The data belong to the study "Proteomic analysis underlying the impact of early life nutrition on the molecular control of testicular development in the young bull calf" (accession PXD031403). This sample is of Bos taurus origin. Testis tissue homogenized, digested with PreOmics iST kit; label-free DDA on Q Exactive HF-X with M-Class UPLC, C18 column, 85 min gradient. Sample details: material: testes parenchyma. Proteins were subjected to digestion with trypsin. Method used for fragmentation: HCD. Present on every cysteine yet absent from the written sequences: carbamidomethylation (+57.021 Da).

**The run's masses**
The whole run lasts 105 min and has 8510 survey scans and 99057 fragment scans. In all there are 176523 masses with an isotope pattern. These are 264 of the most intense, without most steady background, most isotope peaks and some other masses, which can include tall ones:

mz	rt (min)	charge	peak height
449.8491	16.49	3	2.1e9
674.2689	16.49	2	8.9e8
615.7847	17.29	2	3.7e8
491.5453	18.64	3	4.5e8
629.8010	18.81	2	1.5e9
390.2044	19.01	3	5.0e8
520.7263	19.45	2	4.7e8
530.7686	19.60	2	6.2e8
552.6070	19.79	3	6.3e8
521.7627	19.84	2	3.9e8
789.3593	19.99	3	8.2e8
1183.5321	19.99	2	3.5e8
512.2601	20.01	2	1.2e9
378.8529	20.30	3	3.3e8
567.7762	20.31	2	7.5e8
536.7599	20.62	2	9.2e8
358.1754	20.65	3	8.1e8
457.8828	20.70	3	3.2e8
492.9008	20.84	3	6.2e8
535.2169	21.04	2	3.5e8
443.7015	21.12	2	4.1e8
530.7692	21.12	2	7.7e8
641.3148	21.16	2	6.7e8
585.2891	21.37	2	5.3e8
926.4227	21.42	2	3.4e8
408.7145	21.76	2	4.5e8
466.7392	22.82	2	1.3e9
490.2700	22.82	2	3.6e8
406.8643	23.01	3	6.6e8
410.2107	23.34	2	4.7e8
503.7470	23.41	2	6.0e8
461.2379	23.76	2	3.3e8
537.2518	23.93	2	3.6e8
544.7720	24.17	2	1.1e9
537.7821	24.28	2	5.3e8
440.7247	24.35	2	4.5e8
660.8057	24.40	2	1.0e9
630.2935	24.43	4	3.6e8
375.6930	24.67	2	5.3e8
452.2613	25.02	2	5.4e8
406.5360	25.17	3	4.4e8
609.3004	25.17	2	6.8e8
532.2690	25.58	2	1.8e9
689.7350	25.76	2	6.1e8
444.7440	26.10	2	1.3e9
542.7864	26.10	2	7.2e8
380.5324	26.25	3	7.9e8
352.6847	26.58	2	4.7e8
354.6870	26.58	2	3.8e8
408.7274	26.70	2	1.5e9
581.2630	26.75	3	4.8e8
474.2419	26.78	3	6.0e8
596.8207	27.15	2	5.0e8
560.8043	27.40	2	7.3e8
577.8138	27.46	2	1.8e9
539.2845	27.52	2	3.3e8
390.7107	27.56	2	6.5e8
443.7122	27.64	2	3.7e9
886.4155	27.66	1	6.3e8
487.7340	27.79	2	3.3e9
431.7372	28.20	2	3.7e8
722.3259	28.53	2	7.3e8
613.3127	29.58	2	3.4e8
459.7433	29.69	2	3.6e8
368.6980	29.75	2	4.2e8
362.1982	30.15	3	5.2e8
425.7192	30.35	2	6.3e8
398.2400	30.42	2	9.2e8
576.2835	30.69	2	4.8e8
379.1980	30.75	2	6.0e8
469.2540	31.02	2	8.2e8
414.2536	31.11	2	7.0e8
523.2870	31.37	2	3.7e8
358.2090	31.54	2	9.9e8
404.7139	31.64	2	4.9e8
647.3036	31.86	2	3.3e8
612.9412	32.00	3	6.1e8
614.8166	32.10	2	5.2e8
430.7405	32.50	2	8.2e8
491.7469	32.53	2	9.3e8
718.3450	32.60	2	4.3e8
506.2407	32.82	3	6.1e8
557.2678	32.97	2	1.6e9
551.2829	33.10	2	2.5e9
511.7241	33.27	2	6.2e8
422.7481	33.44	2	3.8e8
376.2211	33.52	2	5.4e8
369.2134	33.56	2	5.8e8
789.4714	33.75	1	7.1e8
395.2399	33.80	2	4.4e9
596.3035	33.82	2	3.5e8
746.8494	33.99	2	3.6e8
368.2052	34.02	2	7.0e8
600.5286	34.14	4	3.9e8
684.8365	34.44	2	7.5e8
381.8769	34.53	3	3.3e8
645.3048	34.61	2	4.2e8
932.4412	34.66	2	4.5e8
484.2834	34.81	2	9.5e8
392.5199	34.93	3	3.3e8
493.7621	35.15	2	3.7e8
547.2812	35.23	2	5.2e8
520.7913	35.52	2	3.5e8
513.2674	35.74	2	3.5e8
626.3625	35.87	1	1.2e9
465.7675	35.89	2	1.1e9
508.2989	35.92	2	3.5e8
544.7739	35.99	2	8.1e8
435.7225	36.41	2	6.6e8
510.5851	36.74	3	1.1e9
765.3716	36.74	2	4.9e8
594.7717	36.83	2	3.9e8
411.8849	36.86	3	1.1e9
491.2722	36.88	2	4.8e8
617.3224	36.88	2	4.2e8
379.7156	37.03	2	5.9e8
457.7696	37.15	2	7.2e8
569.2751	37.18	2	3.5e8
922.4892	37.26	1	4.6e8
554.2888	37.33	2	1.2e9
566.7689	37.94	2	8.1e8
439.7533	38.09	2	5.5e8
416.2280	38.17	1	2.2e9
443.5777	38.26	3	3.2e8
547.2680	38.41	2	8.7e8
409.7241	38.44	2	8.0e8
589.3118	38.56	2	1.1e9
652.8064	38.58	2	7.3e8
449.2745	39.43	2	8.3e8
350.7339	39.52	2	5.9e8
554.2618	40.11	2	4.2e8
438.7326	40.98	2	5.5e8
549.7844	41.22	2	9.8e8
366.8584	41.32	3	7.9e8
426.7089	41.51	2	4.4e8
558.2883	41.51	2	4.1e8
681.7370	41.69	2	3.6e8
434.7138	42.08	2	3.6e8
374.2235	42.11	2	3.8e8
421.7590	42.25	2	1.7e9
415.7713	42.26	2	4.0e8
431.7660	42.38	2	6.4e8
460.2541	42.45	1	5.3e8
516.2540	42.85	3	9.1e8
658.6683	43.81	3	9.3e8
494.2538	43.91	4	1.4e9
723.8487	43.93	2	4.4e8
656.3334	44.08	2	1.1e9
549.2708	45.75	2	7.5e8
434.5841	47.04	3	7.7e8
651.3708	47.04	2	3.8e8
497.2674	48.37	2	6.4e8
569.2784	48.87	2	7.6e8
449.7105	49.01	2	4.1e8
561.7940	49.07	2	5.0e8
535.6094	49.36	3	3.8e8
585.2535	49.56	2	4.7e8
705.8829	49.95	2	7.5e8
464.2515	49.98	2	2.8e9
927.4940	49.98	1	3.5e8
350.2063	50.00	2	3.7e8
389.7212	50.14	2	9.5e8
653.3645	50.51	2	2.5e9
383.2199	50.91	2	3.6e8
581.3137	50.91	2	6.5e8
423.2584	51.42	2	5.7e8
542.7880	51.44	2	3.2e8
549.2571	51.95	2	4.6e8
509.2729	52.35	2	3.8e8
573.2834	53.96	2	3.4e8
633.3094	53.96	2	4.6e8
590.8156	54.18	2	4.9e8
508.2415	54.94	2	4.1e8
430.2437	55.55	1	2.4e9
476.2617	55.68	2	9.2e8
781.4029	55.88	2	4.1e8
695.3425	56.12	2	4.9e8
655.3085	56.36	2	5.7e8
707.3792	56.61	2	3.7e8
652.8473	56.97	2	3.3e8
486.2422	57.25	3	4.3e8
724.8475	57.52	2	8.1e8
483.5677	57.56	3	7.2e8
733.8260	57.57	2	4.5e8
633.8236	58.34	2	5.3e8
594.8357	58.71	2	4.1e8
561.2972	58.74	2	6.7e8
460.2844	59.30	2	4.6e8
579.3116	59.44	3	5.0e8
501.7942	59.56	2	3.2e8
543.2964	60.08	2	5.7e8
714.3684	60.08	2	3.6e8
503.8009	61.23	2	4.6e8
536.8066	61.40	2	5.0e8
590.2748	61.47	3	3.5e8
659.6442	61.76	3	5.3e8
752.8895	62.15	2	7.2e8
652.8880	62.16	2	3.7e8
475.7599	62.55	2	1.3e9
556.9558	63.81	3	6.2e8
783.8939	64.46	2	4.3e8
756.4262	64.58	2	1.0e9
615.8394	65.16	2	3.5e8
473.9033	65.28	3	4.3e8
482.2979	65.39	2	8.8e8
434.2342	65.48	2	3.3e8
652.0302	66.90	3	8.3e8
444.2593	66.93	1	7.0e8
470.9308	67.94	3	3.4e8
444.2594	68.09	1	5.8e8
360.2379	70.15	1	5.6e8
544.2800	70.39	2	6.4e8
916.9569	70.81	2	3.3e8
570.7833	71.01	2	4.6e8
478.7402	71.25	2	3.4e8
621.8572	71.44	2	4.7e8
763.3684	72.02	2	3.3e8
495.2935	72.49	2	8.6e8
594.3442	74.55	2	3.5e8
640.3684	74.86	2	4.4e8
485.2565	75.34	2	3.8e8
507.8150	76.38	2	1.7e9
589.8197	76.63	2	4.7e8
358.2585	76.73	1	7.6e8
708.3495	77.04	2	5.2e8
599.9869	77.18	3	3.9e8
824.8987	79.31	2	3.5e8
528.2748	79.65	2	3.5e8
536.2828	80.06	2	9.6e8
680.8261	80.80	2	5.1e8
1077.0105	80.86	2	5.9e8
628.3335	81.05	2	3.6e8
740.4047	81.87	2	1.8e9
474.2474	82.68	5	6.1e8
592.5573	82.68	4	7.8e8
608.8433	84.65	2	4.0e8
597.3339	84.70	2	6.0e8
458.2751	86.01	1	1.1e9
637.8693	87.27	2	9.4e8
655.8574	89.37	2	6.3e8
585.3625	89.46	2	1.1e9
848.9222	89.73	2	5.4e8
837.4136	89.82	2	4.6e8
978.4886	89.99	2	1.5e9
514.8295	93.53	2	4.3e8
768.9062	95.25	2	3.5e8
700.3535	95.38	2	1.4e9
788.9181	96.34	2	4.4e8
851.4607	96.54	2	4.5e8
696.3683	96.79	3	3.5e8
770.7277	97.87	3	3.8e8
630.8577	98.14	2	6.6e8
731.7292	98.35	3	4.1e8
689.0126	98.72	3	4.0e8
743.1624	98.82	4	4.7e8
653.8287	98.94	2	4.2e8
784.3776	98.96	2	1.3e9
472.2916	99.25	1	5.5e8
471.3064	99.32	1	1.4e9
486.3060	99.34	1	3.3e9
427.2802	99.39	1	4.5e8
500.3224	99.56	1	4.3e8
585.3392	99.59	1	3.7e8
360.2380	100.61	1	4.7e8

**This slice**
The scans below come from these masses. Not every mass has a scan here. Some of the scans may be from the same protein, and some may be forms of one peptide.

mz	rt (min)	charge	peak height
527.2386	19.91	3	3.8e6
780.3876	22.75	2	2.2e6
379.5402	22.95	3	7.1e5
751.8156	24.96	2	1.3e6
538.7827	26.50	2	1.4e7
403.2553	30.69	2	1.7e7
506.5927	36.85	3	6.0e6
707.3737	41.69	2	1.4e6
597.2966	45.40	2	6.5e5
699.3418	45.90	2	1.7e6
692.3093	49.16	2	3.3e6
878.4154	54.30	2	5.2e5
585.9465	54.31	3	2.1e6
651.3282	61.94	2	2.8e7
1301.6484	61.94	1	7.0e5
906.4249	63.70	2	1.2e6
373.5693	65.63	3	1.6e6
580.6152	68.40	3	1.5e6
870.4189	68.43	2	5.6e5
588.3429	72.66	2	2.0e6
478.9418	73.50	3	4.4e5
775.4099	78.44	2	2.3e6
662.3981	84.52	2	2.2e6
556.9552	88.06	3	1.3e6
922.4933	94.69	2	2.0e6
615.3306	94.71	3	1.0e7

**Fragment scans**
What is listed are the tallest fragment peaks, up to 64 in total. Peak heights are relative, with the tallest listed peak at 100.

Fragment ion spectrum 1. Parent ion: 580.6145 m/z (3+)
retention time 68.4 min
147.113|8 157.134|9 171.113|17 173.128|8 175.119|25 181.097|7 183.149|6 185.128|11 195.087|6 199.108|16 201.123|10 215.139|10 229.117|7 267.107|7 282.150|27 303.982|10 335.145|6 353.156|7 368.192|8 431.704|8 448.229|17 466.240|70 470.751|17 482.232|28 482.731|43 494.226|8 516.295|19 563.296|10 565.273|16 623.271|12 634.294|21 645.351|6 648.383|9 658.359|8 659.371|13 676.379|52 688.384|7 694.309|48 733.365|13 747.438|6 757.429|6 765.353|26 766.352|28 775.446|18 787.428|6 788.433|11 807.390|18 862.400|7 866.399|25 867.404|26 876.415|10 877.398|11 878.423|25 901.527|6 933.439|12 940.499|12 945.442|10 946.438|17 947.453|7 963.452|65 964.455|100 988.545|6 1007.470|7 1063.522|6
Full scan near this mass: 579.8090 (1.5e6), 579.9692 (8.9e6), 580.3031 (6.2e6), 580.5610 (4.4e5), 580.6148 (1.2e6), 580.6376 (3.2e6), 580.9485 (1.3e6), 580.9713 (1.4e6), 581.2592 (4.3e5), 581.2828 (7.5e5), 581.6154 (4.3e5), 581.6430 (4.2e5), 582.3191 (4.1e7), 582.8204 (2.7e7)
Top candidate: EHPGVNVEALAEESMK
Certainty: very strong, 99%
From: MAP7 domain containing 3 (A0AAA9RTL1)
Annotated peaks: y6 (694.309), y8 (878.423), b6 (634.294), y7 (807.390), b7 (733.365), y5 (623.271), b9 (933.439), y1 (147.113), y4 (494.226), b8 2+ (431.704), y9 (1007.470), b8 (862.400), b2 (267.107)

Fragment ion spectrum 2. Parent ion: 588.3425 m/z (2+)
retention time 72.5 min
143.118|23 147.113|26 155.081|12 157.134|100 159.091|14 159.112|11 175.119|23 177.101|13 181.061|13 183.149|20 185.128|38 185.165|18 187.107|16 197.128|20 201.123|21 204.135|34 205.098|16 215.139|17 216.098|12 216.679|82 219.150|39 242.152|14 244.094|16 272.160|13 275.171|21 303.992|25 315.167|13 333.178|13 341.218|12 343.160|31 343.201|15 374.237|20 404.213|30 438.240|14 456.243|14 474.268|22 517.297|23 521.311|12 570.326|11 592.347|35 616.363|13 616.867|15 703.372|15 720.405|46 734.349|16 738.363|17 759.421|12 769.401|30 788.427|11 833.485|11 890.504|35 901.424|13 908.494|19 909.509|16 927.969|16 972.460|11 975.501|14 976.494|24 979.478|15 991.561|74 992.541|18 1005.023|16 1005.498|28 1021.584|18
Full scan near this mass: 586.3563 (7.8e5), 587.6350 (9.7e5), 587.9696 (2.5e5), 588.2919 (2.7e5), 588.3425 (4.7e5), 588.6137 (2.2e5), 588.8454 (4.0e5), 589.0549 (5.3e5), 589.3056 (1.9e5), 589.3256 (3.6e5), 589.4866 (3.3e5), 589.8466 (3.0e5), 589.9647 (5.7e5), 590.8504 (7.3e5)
Top candidate: AITGIQAFVAGK
Certainty: very strong, 99%
From: Glutaryl-CoA dehydrogenase, mitochondrial (GCDH, Q2KHZ9)
Annotated peaks: a2 (157.134), y10 (991.561), y7 (720.405), b2 (185.128), y9 (890.504), y6 (592.347), y2 (204.135), y1 (147.113), y3 (275.171), y4 (374.237), y2-NH3 (187.107), b4 (343.201), y7-NH3 (703.372), int(ITG) (272.160), y5 (521.311), y8 (833.485)

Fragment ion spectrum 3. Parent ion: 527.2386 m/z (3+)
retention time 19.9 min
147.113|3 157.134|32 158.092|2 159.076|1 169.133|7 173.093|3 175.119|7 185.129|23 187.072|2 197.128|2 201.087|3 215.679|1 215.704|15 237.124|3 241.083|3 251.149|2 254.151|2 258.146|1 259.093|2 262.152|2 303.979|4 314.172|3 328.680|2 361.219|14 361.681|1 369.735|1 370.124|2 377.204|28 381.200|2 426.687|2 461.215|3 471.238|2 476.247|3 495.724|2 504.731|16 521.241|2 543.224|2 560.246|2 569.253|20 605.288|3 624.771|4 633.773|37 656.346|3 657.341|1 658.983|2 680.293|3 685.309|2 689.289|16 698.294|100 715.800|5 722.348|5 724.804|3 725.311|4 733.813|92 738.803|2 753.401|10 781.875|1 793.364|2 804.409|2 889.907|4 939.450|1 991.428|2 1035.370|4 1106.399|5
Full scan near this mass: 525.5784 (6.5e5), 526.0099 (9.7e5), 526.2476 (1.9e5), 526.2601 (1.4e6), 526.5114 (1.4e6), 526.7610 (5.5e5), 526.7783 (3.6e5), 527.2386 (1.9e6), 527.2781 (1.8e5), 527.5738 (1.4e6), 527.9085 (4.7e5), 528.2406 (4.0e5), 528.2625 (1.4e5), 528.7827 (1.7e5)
Top candidate: LAEEESCREDVSR
Certainty: very strong, 99%
From: Golgi apparatus protein 1 (GLG1, A0AAA9SE43)
Annotated peaks: y11 2+ (698.294), y12 2+ (733.813), y10 2+ (633.773), a2 (157.134), b2 (185.129), y9 2+ (569.253), y11-H2O 2+ (689.289), y8 2+ (504.731), y3 (361.219), y1 (175.119), y10-H2O 2+ (624.771), y12-H2O 2+ iso1 (725.311), int(AE-CO) (173.093), y12-H2O 2+ (724.804), b3 (314.172), int(AE) (201.087), int(EE-H2O) (241.083), y4 (476.247), y7 2+ (461.215), y5 (605.288), y6 2+ (381.200), y8-NH3 (991.428), y8-H2O 2+ (495.724), y9-H2O 2+ (560.246), y2 (262.152), parent-H2O 3+ (521.241), int(EE) (259.093), y1-NH3 (158.092)

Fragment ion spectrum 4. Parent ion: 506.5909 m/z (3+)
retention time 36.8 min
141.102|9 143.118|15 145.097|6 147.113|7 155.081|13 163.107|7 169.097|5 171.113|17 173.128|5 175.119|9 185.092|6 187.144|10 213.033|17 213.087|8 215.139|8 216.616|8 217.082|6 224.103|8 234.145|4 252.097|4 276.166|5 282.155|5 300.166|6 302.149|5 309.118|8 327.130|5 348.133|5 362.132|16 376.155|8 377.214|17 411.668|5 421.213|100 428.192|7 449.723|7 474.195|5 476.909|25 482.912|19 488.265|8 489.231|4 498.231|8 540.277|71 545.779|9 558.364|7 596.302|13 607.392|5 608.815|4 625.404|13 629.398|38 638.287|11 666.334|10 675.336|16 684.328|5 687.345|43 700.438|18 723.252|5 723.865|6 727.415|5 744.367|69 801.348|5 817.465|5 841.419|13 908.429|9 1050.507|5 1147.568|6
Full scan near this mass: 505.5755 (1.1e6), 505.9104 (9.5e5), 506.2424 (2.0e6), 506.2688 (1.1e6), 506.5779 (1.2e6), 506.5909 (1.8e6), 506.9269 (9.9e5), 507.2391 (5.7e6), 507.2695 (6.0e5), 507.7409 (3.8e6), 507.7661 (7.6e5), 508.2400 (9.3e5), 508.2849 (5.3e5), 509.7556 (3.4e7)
Top candidate: not identified

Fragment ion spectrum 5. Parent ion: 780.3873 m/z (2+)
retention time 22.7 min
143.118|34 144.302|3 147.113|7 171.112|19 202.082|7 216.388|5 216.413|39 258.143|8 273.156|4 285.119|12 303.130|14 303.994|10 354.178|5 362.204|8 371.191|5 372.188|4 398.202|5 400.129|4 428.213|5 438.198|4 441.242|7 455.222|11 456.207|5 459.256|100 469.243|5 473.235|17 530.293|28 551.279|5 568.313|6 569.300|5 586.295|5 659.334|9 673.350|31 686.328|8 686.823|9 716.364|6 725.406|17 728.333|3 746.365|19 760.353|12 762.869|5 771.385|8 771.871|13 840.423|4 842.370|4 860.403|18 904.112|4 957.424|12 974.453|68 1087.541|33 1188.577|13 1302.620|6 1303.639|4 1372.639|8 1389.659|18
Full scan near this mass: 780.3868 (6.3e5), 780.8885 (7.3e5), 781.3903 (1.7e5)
Top candidate: AVSNTINNSEAPSQK
Certainty: very strong, 99%
From: MAP7 domain containing 3 (A0AAA9RTL1)
Annotated peaks: y4 (459.256), y9 (974.453), a2 (143.118), y10 (1087.541), y5 (530.293), b2 (171.112), y7 (746.365), y13 (1389.659), y8 (860.403), b5 (473.235), int(SNT) (303.130), y11 (1188.577), parent-NH3 2+ (771.871), int(SNT-H2O) (285.119), y9-NH3 (957.424), b5-H2O (455.222), y13-NH3 2+ (686.823), y6 (659.334), parent-H2O 2+ (771.385), y3 (362.204), y13-H2O 2+ (686.328), y13-NH3 (1372.639), b3 (258.143), y4-H2O (441.242), y1 (147.113), int(SN) (202.082), y12 (1302.620), b6-H2O (568.313), b4-H2O (354.178), b5-NH3 (456.207), b6-NH3 (569.300), b4 (372.188)

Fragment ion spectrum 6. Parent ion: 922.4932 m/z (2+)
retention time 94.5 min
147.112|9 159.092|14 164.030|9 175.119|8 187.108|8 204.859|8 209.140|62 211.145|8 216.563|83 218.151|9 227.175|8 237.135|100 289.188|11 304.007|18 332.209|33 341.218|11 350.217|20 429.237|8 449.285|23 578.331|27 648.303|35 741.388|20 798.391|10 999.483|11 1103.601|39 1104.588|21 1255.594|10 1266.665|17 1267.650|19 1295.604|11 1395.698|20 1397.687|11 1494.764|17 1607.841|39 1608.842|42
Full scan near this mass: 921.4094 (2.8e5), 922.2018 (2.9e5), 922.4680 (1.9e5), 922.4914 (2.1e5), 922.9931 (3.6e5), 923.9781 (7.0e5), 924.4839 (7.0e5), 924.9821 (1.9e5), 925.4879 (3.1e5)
Top candidate: HVLVEYPMTLSWVAAK
Certainty: very strong, 99%
From: Biliverdin reductase A (BLVRA, A0AAA9T1Q1)
Annotated peaks: b2 (237.135), a2 (209.140), b14-H2O (1608.842), y10 (1103.601), y14 (1607.841), b3-H2O (332.209), b5 (578.331), b4 (449.285), b3 (350.217), y12 (1395.698), b6 (741.388), y11 (1266.665), y13 (1494.764), Imm-W (159.092), y3 (289.188), y2 (218.151), y1 (147.112)

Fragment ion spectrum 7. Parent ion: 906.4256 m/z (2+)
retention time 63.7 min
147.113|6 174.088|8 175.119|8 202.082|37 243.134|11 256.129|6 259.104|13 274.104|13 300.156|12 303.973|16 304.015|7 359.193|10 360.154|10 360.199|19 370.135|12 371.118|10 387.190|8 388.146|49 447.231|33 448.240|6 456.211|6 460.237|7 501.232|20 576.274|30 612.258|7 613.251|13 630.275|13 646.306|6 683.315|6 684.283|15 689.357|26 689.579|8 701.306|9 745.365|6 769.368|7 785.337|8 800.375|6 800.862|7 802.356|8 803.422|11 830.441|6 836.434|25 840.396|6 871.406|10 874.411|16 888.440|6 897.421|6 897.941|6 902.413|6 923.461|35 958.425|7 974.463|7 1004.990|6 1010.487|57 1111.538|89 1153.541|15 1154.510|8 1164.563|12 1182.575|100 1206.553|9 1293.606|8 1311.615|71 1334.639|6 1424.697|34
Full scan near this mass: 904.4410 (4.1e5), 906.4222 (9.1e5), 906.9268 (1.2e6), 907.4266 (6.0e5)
Top candidate: NSGELEATSSFLESGQR
Certainty: very strong, 99%
From: Telomeric repeat-binding factor 2-interacting protein 1 (TERF2IP, Q0VCT3)
Annotated peaks: y11 (1182.575), y10 (1111.538), y12 (1311.615), y9 (1010.487), b4 (388.146), b2 (202.082), y8 (923.461), y13 (1424.697), y4 (447.231), y5 (576.274), y6 (689.357), y7 (836.434), b5 (501.232), y3 (360.199), b7-NH3 (684.283), b6 (630.275), b6-NH3 (613.251), int(SGE) (274.104), b3 (259.104), b4-H2O (370.135), y11-H2O (1164.563), int(GEL) (300.156), int(EL) (243.134), b4-NH3 (371.118), a4 (360.154), b7 (701.306), y1 (175.119), b8-NH3 (785.337), a2 (174.088), int(SGEL) (387.190), b8 (802.356), y12-H2O (1293.606), b6-H2O (612.258), y16-H2O 2+ (840.396), parent-H2O 2+ (897.421)

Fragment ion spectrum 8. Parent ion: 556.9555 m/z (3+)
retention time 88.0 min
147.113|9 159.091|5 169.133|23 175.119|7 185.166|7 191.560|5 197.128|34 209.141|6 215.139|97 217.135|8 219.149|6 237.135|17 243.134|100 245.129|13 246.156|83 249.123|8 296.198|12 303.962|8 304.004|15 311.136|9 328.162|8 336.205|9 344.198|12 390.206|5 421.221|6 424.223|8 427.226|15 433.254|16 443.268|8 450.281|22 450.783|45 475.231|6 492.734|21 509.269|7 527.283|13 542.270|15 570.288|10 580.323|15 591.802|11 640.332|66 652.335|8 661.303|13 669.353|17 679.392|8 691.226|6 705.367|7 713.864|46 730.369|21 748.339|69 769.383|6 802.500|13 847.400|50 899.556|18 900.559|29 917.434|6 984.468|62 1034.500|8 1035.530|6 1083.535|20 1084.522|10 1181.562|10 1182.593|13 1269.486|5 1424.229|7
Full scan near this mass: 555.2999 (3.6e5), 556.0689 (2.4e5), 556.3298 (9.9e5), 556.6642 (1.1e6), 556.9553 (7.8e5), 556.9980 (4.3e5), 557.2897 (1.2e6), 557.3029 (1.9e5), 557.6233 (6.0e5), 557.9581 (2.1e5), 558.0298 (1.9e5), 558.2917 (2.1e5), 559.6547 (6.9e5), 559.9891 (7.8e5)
Top candidate: LEFPVVHVSWNDAR
Certainty: very strong, 99%
From: Inactive C-alpha-formylglycine-generating enzyme 2 (SUMF2, Q58CP2)
Annotated peaks: b2 (243.134), a2 (215.139), y2 (246.156), y6 (748.339), y11 2+ (640.332), y8 (984.468), y7 (847.400), y12 2+ (713.864), int(PV) (197.128), int(PV-CO) (169.133), y8 2+ (492.734), y9 (1083.535), int(VH) (237.135), int(PVVH) (433.254), y9 2+ (542.270), y5 (661.303), int(FP) (245.129), y10 (1182.593), int(PVV) (296.198), int(FPV) (344.198), y10 2+ (591.802), int(VVH) (336.205), int(FP-CO) (217.135), int(FPVV) (443.268), y1 (175.119), int(VH-CO) (209.141), y4 (475.231), y13-H2O 2+ (769.383), Imm-W (159.091), b3 (390.206)
Probably mixed in: QAQIEVVPSASALIIK (3+, m/z 556.33): y1 (147.113), b3 (328.162), b5 (570.288), b6 (669.353), y8 (802.500), y9 (899.556)

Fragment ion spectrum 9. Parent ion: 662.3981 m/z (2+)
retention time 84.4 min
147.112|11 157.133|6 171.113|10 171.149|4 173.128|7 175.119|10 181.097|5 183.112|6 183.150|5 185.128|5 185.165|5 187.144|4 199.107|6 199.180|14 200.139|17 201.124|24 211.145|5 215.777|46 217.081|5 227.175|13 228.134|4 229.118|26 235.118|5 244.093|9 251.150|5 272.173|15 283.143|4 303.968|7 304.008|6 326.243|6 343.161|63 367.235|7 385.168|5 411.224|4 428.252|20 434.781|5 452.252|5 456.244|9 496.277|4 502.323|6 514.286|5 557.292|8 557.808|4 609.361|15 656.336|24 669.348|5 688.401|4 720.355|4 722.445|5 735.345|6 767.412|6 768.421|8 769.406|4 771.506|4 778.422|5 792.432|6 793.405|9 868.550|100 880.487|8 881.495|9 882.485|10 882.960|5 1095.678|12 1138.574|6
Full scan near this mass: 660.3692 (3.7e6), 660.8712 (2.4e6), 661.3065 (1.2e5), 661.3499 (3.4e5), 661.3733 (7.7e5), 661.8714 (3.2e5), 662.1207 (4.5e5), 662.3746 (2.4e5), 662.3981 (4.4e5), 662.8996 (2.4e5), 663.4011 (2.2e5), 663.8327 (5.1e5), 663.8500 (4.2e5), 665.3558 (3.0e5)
Top candidate: VENIPAVVIEIK
Certainty: very strong, 99%
From: Solute carrier family 30 member 1 (SLC30A1, E1BN60)
Annotated peaks: y8 (868.550), b3 (343.161), b2 (229.118), a2 (201.124), a4 (428.252), int(PAVVIE) (609.361), y10 (1095.678), y1 (147.112), b4 (456.244), int(PAVV) (367.235), y4 (502.323), y8 2+ (434.781)

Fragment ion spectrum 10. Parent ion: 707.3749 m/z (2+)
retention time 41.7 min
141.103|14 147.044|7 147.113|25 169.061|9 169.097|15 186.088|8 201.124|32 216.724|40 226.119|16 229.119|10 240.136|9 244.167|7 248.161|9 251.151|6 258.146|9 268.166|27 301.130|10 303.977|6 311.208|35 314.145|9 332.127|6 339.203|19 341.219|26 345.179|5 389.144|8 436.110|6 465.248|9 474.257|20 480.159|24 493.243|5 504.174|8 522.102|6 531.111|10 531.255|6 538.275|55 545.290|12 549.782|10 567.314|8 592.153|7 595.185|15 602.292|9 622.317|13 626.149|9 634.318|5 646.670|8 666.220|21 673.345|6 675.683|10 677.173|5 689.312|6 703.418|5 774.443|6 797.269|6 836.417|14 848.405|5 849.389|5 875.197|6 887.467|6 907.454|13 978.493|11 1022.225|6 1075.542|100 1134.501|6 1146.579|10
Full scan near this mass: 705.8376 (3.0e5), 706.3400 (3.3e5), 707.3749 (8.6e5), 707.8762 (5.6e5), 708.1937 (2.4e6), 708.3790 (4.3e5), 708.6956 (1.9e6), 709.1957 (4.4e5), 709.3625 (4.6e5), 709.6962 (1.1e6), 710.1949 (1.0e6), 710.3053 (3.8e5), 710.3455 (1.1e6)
Top candidate: LGPAPAAYQAPETK
Certainty: very strong, 99%
From: Telomeric repeat-binding factor 2-interacting protein 1 (TERF2IP, Q0VCT3)
Annotated peaks: y10 (1075.542), y10 2+ (538.275), a4 (311.208), b3 (268.166), y1 (147.113), y4 (474.257), b4 (339.203), int(GPA) (226.119), y7 (836.417), y8 (907.454), y12 2+ (622.317), y5 (545.290), y9 (978.493), y11 (1146.579), int(PAAYQA) (602.292), int(APA) (240.136), y2 (248.161), int(PAAYQ) (531.255)

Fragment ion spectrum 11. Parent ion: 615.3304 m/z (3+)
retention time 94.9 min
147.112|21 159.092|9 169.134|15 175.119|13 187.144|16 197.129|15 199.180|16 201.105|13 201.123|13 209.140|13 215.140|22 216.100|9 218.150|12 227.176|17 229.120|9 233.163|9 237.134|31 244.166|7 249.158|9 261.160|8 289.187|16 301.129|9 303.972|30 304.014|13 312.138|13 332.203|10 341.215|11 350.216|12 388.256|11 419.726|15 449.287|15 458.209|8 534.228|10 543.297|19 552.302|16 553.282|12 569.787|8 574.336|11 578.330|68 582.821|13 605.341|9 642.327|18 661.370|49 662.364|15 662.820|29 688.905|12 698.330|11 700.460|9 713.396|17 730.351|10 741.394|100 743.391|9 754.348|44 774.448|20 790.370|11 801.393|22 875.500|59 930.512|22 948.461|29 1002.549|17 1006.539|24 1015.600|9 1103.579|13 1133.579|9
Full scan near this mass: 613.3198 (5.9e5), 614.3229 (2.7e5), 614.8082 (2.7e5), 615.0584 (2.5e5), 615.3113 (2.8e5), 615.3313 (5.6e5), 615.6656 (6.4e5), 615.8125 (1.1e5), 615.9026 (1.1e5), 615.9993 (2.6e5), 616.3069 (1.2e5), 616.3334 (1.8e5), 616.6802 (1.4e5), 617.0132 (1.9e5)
Same neutral mass as scan 6, at another charge and at about the same time. Recurring here: that scan's b2, b3, b4, b5, b6, y1, y2 and y3.
Top candidate: HVLVEYPMTLSWVAAK
Certainty: very strong, 99%
From: Biliverdin reductase A (BLVRA, A0AAA9T1Q1)
Annotated peaks: b6 (741.394), b5 (578.330), y8 (875.500), y6 (661.370), b2 (237.134), y9 (1006.539), int(TL) (215.140), y1 (147.112), y7 (774.448), y10-H2O 2+ (543.297), a6 (713.396), y10 2+ (552.302), y3 (289.187), int(TL-CO) (187.144), b7 2+ (419.726), b4 (449.287), int(TL-H2O) (197.129), y2-NH3 (201.123), a2 (209.140), b3 (350.216), y2 (218.150), y5 (574.336), y4 (388.256), Imm-W (159.092), int(VE) (229.120)
Probably mixed in: DDRFPVAFLAPVM(ox)NLPEEHSR (4+, m/z 614.81): y1 (175.119), b4 (534.228), b6 (730.351), y6 (754.348), b7 (801.393), b8 (948.461)

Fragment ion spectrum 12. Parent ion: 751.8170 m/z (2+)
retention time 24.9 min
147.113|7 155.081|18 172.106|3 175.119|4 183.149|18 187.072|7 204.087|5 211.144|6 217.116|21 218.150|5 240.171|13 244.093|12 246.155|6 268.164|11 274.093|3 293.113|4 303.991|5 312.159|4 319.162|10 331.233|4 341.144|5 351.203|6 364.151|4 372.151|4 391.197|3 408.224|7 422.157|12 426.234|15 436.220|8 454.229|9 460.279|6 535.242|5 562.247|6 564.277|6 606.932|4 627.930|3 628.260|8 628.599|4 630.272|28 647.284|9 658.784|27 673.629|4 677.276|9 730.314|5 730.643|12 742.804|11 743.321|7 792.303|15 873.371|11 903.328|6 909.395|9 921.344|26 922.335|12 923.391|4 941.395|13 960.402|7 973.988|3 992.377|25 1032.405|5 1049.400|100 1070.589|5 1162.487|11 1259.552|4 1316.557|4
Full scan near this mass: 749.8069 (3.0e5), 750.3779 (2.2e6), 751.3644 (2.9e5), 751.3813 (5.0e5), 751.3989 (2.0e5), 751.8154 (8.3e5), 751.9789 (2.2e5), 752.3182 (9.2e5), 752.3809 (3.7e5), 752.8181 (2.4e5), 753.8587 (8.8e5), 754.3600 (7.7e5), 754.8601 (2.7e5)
Top candidate: GEGPIGAEDDNEGDK
Certainty: very strong, 99%
From: Eukaryotic translation initiation factor 5B (EIF5B, F1N6Y7)
Annotated peaks: y10 (1049.400), y12 2+ (630.272), y13 2+ (658.784), y8 (921.344), y9 (992.377), int(GP) (155.081), int(PI-CO) (183.149), a5 (426.234), y7 (792.303), b10 (941.395), b3 (244.093), parent-H2O 2+ (742.804), y11 (1162.487), int(GPI) (268.164), y3 (319.162), b5 (454.229), y6 (677.276), b5-H2O (436.220), y1 (147.113), b2 (187.072), int(PI) (211.144), y8-H2O (903.328), y5 (562.247), b7-H2O (564.277), b4 (341.144), y12 (1259.552), y13 (1316.557)

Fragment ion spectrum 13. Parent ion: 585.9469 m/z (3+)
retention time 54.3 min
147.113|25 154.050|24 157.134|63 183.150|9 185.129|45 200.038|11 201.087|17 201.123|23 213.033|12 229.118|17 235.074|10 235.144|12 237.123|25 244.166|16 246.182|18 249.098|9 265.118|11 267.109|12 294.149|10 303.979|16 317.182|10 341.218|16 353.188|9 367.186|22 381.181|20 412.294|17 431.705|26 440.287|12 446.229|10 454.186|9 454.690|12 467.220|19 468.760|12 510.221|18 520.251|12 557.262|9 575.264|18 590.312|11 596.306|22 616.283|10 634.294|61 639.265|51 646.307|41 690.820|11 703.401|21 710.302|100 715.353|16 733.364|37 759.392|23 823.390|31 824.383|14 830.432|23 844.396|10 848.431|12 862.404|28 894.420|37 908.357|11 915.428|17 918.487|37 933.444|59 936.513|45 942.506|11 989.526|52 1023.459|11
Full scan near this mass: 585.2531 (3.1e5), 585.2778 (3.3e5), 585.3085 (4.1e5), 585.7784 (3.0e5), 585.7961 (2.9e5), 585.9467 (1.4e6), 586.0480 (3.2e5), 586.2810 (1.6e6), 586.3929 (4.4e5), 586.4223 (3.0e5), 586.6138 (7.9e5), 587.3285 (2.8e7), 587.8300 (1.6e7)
Compared with scan 1, this peptide measures about 16.00 Da heavier. Recurring here: scan 1's b2, b6, b7, b8, b8 2+, b9 and y1. Shifted by that mass: scan 1's y4 to 510.221, y5 to 639.265, y6 to 710.302, y7 to 823.390, y8 to 894.420.
Top candidate: EHPGVNVEALAEESM(ox)K
Certainty: very strong, 99%
From: MAP7 domain containing 3 (A0AAA9RTL1)
Annotated peaks: y6 (710.302), int(AL-CO) (157.134), b6 (634.294), b9 (933.444), y5 (639.265), int(AL) (185.129), y6-CH4SO (646.307), y8 (894.420), b7 (733.364), y7 (823.390), b8 (862.404), b8 2+ (431.705), y1 (147.113), y7-CH4SO (759.392), int(VE-CO) (201.123), int(PGVNVE) (596.306), b7 2+ (367.186), y3 (381.181), b9 2+ (467.220), y4 (510.221), y5-CH4SO (575.264), int(VE) (229.118), b9-H2O (915.428), int(EA) (201.087), b7-H2O (715.353), b2 (267.109), b5 (520.251), y9 (1023.459), b8-H2O (844.396), y3-CH4SO (317.182), y2 (294.149), b6-H2O (616.283), int(SM(ox)) (235.074), b2-H2O (249.098)

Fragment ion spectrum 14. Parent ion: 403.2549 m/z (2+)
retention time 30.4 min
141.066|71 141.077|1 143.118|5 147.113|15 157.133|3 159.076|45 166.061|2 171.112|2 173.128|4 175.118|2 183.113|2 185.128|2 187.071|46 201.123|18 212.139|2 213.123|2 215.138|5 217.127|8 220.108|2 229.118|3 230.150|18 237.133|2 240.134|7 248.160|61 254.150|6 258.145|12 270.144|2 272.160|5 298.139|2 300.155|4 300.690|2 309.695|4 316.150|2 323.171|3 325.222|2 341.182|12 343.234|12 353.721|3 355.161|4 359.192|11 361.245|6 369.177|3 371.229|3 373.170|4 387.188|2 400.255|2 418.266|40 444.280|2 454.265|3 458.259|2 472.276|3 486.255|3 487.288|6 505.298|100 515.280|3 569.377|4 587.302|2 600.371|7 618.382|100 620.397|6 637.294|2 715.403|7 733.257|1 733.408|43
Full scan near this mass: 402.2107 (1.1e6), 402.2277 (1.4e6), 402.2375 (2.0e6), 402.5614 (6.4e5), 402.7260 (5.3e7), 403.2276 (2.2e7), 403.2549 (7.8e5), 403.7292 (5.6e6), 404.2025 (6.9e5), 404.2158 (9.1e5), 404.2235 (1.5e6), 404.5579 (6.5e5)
Top candidate: unidentified
Several fragments fit a peptide of similar m/z: ADLSGITK (2+, m/z 402.73): y1 (147.113), b2 (187.071), y2 (248.160), b3 (300.155), y3 (361.245), b4 (387.188), y4 (418.266), y5 (505.298), y6 (618.382), y7 (733.408)

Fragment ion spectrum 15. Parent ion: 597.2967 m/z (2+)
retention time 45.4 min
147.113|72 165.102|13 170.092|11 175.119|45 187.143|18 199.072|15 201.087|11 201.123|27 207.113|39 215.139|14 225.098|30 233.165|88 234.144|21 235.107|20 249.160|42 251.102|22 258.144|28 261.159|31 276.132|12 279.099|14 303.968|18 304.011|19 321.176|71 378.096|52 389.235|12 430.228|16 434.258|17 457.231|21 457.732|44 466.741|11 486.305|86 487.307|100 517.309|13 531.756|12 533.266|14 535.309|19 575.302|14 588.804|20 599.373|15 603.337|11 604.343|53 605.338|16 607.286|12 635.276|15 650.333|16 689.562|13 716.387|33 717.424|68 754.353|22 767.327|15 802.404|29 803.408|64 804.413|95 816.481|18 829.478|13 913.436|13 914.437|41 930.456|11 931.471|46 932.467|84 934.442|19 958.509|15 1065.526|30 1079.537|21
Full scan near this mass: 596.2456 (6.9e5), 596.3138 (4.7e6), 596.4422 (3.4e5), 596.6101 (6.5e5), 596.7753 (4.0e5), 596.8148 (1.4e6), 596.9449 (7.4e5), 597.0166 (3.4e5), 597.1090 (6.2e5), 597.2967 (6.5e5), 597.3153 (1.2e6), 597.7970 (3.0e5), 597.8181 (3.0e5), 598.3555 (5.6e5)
Top candidate: DDM(ox)VLSTIQR
Certainty: strong, 90%
From: GTPase IMAP family member 8 (GIMAP8, F1N555)
Annotated peaks: y6 (717.424), y5 (604.343), b3 (378.096), y1 (175.119), y4 (517.309)

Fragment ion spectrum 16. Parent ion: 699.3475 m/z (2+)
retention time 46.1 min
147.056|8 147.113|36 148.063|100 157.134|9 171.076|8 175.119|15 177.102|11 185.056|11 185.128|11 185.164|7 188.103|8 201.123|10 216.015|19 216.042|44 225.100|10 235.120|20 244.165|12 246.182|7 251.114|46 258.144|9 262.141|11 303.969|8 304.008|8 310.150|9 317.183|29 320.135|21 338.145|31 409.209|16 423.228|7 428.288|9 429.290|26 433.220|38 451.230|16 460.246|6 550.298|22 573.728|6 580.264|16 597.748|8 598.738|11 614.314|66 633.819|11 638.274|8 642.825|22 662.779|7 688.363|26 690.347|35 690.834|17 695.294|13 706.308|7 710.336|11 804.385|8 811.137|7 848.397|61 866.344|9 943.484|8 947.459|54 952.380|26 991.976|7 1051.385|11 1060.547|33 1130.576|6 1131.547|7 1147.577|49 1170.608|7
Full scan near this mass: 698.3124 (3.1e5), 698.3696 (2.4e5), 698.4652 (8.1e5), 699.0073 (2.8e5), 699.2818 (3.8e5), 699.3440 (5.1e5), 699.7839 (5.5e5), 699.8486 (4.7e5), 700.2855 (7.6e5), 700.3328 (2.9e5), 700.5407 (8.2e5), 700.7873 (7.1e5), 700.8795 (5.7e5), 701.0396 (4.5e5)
Top candidate: (ac)-AHSLVCPETVSR
Certainty: very strong, 99%
From: Nuclear receptor 2C2-associated protein (NR2C2AP, Q58DU8)
Annotated peaks: y7 (848.397), y8 (947.459), y10 (1147.577), b2 (251.114), b4-H2O (433.220), parent-H2O 2+ (690.347), y9 (1060.547), b3 (338.145), y6 (688.363), y11 2+ (642.825), b5 (550.298), b3-H2O (320.135), parent-NH3 2+ (690.834), b4 (451.230), y1 (175.119), b6 (710.336), y11-H2O 2+ (633.819), int(SL) (201.123), int(HS) (225.100), a3 (310.150)

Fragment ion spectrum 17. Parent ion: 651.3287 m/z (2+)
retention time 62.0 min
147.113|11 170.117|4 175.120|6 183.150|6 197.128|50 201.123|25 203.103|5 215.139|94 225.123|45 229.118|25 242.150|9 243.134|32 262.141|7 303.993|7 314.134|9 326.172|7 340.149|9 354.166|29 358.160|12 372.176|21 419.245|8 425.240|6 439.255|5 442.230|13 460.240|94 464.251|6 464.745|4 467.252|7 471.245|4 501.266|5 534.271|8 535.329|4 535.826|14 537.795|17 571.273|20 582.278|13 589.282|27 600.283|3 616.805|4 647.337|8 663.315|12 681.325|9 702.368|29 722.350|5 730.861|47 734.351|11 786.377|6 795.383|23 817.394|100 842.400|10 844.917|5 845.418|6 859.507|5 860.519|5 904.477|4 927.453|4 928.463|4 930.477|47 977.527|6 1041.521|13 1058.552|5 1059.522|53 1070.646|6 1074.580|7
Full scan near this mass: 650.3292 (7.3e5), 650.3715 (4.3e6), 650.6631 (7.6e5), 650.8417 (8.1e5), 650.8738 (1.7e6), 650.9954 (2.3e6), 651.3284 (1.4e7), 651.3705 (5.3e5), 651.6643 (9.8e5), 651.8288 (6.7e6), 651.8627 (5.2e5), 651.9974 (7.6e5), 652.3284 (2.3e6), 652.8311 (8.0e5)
Top candidate: EIEIDIEPTDK
Certainty: very strong, 99%
From: Ubiquitin-like protein NEDD8 (NEDD8, P61282)
Annotated peaks: y7 (817.394), a2 (215.139), y4 (460.240), y9 (1059.522), y8 (930.477), b2-H2O (225.123), b2 (243.134), b3-H2O (354.166), y6 (702.368), y5 (589.282), int(ID) (229.118), int(ID-CO) (201.123), b3 (372.176), y5-H2O (571.273), y4-H2O (442.230), b5-H2O (582.278), int(EID) (358.160), y1 (147.113), int(EID-H2O) (340.149), int(PTD) (314.134), b4-H2O (467.252), y2 (262.141), int(IEID) (471.245), b5 (600.283)

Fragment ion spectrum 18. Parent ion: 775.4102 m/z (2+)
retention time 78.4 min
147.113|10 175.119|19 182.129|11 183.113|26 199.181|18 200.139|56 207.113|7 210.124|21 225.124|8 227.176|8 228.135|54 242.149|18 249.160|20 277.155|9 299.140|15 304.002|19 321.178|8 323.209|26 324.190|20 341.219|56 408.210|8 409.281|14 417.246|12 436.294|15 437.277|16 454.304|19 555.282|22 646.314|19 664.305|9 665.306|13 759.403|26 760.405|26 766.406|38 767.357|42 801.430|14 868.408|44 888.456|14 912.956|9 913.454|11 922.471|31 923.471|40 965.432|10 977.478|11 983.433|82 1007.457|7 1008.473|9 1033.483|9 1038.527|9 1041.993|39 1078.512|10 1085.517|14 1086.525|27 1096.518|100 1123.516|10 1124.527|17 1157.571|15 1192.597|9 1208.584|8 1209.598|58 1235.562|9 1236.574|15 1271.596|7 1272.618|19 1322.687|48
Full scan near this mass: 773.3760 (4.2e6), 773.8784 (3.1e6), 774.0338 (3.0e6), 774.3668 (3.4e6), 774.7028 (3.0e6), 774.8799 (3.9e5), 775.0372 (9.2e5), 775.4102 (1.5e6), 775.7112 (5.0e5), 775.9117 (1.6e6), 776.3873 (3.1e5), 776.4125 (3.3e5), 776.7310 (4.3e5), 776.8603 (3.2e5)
Top candidate: QVLIIDTPDFSSSK
Certainty: very strong, 99%
From: GTPase IMAP family member 8 (GIMAP8, F1N555)
Annotated peaks: y10 (1096.518), y9 (983.433), y11 (1209.598), a2 (200.139), b3 (341.219), b2 (228.135), y12 (1322.687), y8 (868.408), y7 (767.357), parent-H2O 2+ (766.406), b3-H2O (323.209), y5 (555.282), b2-H2O (210.124), b3-NH3 (324.190), b4 (454.304), int(LI-CO) (199.181), b4-NH3 (437.277), b4-H2O (436.294), y9-H2O (965.432), y10-H2O (1078.512), y1 (147.113), int(LI) (227.176), y3 (321.178), y4 (408.210)
Probably mixed in: SREYQLNDSAAYYLNDLER (3+, m/z 774.03): y1 (175.119), y3 (417.246), y5 (646.314), b5 (664.305), y6 (759.403), y7 (922.471), b11 (1235.562)

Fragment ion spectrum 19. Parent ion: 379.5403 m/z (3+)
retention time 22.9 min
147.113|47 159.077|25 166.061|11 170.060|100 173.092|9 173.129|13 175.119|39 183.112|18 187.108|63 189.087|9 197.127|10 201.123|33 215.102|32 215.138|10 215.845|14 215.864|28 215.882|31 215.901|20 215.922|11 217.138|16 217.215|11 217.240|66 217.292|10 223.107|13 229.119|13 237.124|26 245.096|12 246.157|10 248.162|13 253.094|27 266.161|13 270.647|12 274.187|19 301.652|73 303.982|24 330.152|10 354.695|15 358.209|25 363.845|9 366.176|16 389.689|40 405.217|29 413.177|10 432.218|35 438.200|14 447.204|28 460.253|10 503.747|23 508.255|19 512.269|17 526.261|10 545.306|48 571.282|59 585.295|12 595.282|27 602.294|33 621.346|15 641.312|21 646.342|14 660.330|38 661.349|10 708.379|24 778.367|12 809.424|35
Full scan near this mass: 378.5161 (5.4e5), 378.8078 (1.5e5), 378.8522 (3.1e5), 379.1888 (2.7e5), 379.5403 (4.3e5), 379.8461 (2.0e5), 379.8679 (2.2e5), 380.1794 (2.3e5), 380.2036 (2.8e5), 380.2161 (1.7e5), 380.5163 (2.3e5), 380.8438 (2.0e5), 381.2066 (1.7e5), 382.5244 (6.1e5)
Top candidate: LDVTSSHIHK
Certainty: very strong, 99%
From: MAP7 domain containing 3 (A0AAA9RTL1)
Annotated peaks: y1 (147.113), y7 (809.424), a2 (201.123), y7 2+ (405.217), y6 (708.379), y9-NH3 2+ (503.747), y9 2+ (512.269), y5 (621.346), y6 2+ (354.695), b2 (229.119), y2-H2O (266.161), b6-H2O (585.295)

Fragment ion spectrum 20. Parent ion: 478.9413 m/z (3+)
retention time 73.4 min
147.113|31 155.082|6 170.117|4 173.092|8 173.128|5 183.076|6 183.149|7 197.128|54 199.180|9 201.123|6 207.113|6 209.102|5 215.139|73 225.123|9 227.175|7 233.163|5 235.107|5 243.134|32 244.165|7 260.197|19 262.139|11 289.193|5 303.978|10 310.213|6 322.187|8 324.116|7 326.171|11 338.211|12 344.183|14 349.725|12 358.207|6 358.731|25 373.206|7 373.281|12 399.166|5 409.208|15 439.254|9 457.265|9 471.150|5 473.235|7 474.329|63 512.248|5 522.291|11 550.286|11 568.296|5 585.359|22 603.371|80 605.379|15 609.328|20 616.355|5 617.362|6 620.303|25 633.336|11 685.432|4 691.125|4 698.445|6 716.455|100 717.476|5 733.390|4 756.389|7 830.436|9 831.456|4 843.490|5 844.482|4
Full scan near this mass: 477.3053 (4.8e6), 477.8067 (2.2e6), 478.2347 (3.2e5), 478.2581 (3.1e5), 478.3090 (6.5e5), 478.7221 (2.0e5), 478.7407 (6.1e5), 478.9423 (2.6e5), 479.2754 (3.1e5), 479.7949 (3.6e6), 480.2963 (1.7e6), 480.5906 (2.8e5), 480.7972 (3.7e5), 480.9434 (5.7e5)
Top candidate: VLAHLAPLFDNPK
Certainty: strong, 90%
From: Integrator complex subunit 3 (INTS3, E1BN70)
Annotated peaks: y1 (147.113), y5 (620.303), b6 (605.379), y7 (830.436), y2 (244.165), y4 (473.235), y3 (358.207), y6 (733.390)

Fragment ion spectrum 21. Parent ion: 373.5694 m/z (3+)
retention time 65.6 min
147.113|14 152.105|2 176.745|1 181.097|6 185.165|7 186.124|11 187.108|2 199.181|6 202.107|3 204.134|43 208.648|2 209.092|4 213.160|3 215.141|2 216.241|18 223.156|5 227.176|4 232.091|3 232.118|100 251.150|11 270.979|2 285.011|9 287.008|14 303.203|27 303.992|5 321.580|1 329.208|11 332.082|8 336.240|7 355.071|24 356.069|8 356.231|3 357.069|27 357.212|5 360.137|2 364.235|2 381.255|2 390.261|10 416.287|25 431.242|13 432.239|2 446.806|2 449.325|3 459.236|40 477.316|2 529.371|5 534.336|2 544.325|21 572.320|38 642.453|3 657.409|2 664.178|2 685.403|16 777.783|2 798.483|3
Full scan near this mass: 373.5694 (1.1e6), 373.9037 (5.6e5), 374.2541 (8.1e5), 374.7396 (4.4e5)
Top candidate: EPLHIILVGK
Certainty: very strong, 99%
From: GTPase IMAP family member 8 (GIMAP8, F1N555)
Annotated peaks: y2 (204.134), b4-H2O (459.236), b5-H2O (572.320), y3 (303.203), y4 (416.287), b6-H2O (685.403), y1 (147.113), y2-H2O (186.124), y7 2+ (390.261), y5 (529.371), b2-H2O (209.092), y6 (642.453), b7-H2O (798.483), y8 2+ (446.806), int(LHII) (477.316), y3 2+ (152.105), int(LHI) (364.235), y2-NH3 (187.108), y4 2+ (208.648)

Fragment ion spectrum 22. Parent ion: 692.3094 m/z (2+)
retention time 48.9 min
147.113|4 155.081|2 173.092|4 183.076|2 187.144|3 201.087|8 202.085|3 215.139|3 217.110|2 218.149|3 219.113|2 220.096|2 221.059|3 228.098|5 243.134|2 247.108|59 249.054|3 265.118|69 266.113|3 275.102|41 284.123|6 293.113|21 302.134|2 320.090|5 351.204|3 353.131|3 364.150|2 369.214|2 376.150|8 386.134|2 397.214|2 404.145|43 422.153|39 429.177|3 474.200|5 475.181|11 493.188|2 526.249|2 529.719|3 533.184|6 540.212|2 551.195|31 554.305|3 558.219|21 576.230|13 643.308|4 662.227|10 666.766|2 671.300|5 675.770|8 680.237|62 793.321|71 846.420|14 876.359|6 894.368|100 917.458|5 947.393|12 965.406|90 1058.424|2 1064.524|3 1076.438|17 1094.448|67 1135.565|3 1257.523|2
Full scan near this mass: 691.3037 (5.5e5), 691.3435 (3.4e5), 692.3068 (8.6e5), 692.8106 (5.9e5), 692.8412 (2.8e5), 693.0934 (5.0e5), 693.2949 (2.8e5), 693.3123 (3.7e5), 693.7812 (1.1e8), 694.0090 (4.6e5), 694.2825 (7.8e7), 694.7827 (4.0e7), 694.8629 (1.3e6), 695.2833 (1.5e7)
Top candidate: unknown

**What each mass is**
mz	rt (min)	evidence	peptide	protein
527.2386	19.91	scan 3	LAEEESCREDVSR	GLG1
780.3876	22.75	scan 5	AVSNTINNSEAPSQK	MAP7 domain containing 3 (A0AAA9RTL1)
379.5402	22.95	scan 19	LDVTSSHIHK	MAP7 domain containing 3 (A0AAA9RTL1)
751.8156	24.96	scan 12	GEGPIGAEDDNEGDK	EIF5B
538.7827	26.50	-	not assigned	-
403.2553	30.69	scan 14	not assigned	-
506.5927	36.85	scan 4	not assigned	-
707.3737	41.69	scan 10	LGPAPAAYQAPETK	TERF2IP
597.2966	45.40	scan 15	DDM(ox)VLSTIQR	GIMAP8
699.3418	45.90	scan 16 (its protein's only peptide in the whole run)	(ac)-AHSLVCPETVSR	NR2C2AP (rests on one peptide)
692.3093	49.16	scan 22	not assigned	-
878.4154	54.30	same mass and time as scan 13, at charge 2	EHPGVNVEALAEESM(ox)K	MAP7 domain containing 3 (A0AAA9RTL1)
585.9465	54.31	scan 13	EHPGVNVEALAEESM(ox)K	MAP7 domain containing 3 (A0AAA9RTL1)
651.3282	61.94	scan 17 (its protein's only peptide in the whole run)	EIEIDIEPTDK	NEDD8 (rests on one peptide)
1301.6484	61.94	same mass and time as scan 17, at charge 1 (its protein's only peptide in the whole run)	EIEIDIEPTDK	NEDD8 (rests on one peptide)
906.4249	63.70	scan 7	NSGELEATSSFLESGQR	TERF2IP
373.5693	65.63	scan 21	EPLHIILVGK	GIMAP8
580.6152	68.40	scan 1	EHPGVNVEALAEESMK	MAP7 domain containing 3 (A0AAA9RTL1)
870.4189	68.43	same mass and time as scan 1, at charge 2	EHPGVNVEALAEESMK	MAP7 domain containing 3 (A0AAA9RTL1)
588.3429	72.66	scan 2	AITGIQAFVAGK	GCDH
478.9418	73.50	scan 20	VLAHLAPLFDNPK	INTS3
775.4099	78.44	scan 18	QVLIIDTPDFSSSK	GIMAP8
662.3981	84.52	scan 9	VENIPAVVIEIK	SLC30A1
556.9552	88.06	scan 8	LEFPVVHVSWNDAR	SUMF2
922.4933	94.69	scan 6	HVLVEYPMTLSWVAAK	BLVRA
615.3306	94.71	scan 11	HVLVEYPMTLSWVAAK	BLVRA

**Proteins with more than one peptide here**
- Scans 1, 5, 13 and 19: 3 peptides of MAP7 domain containing 3 (A0AAA9RTL1). These scans cover residues 162-177, 534-548 and 715-724 of its 848 residues.
- Scans 7 and 10: 2 peptides of Telomeric repeat-binding factor 2-interacting protein 1 (TERF2IP, Q0VCT3). These scans cover residues 101-114 and 339-355 of its 399 residues.
- Scans 15, 18 and 21: 3 peptides of GTPase IMAP family member 8 (GIMAP8, F1N555). These scans cover residues 343-356, 386-395 and 482-491 of its 706 residues.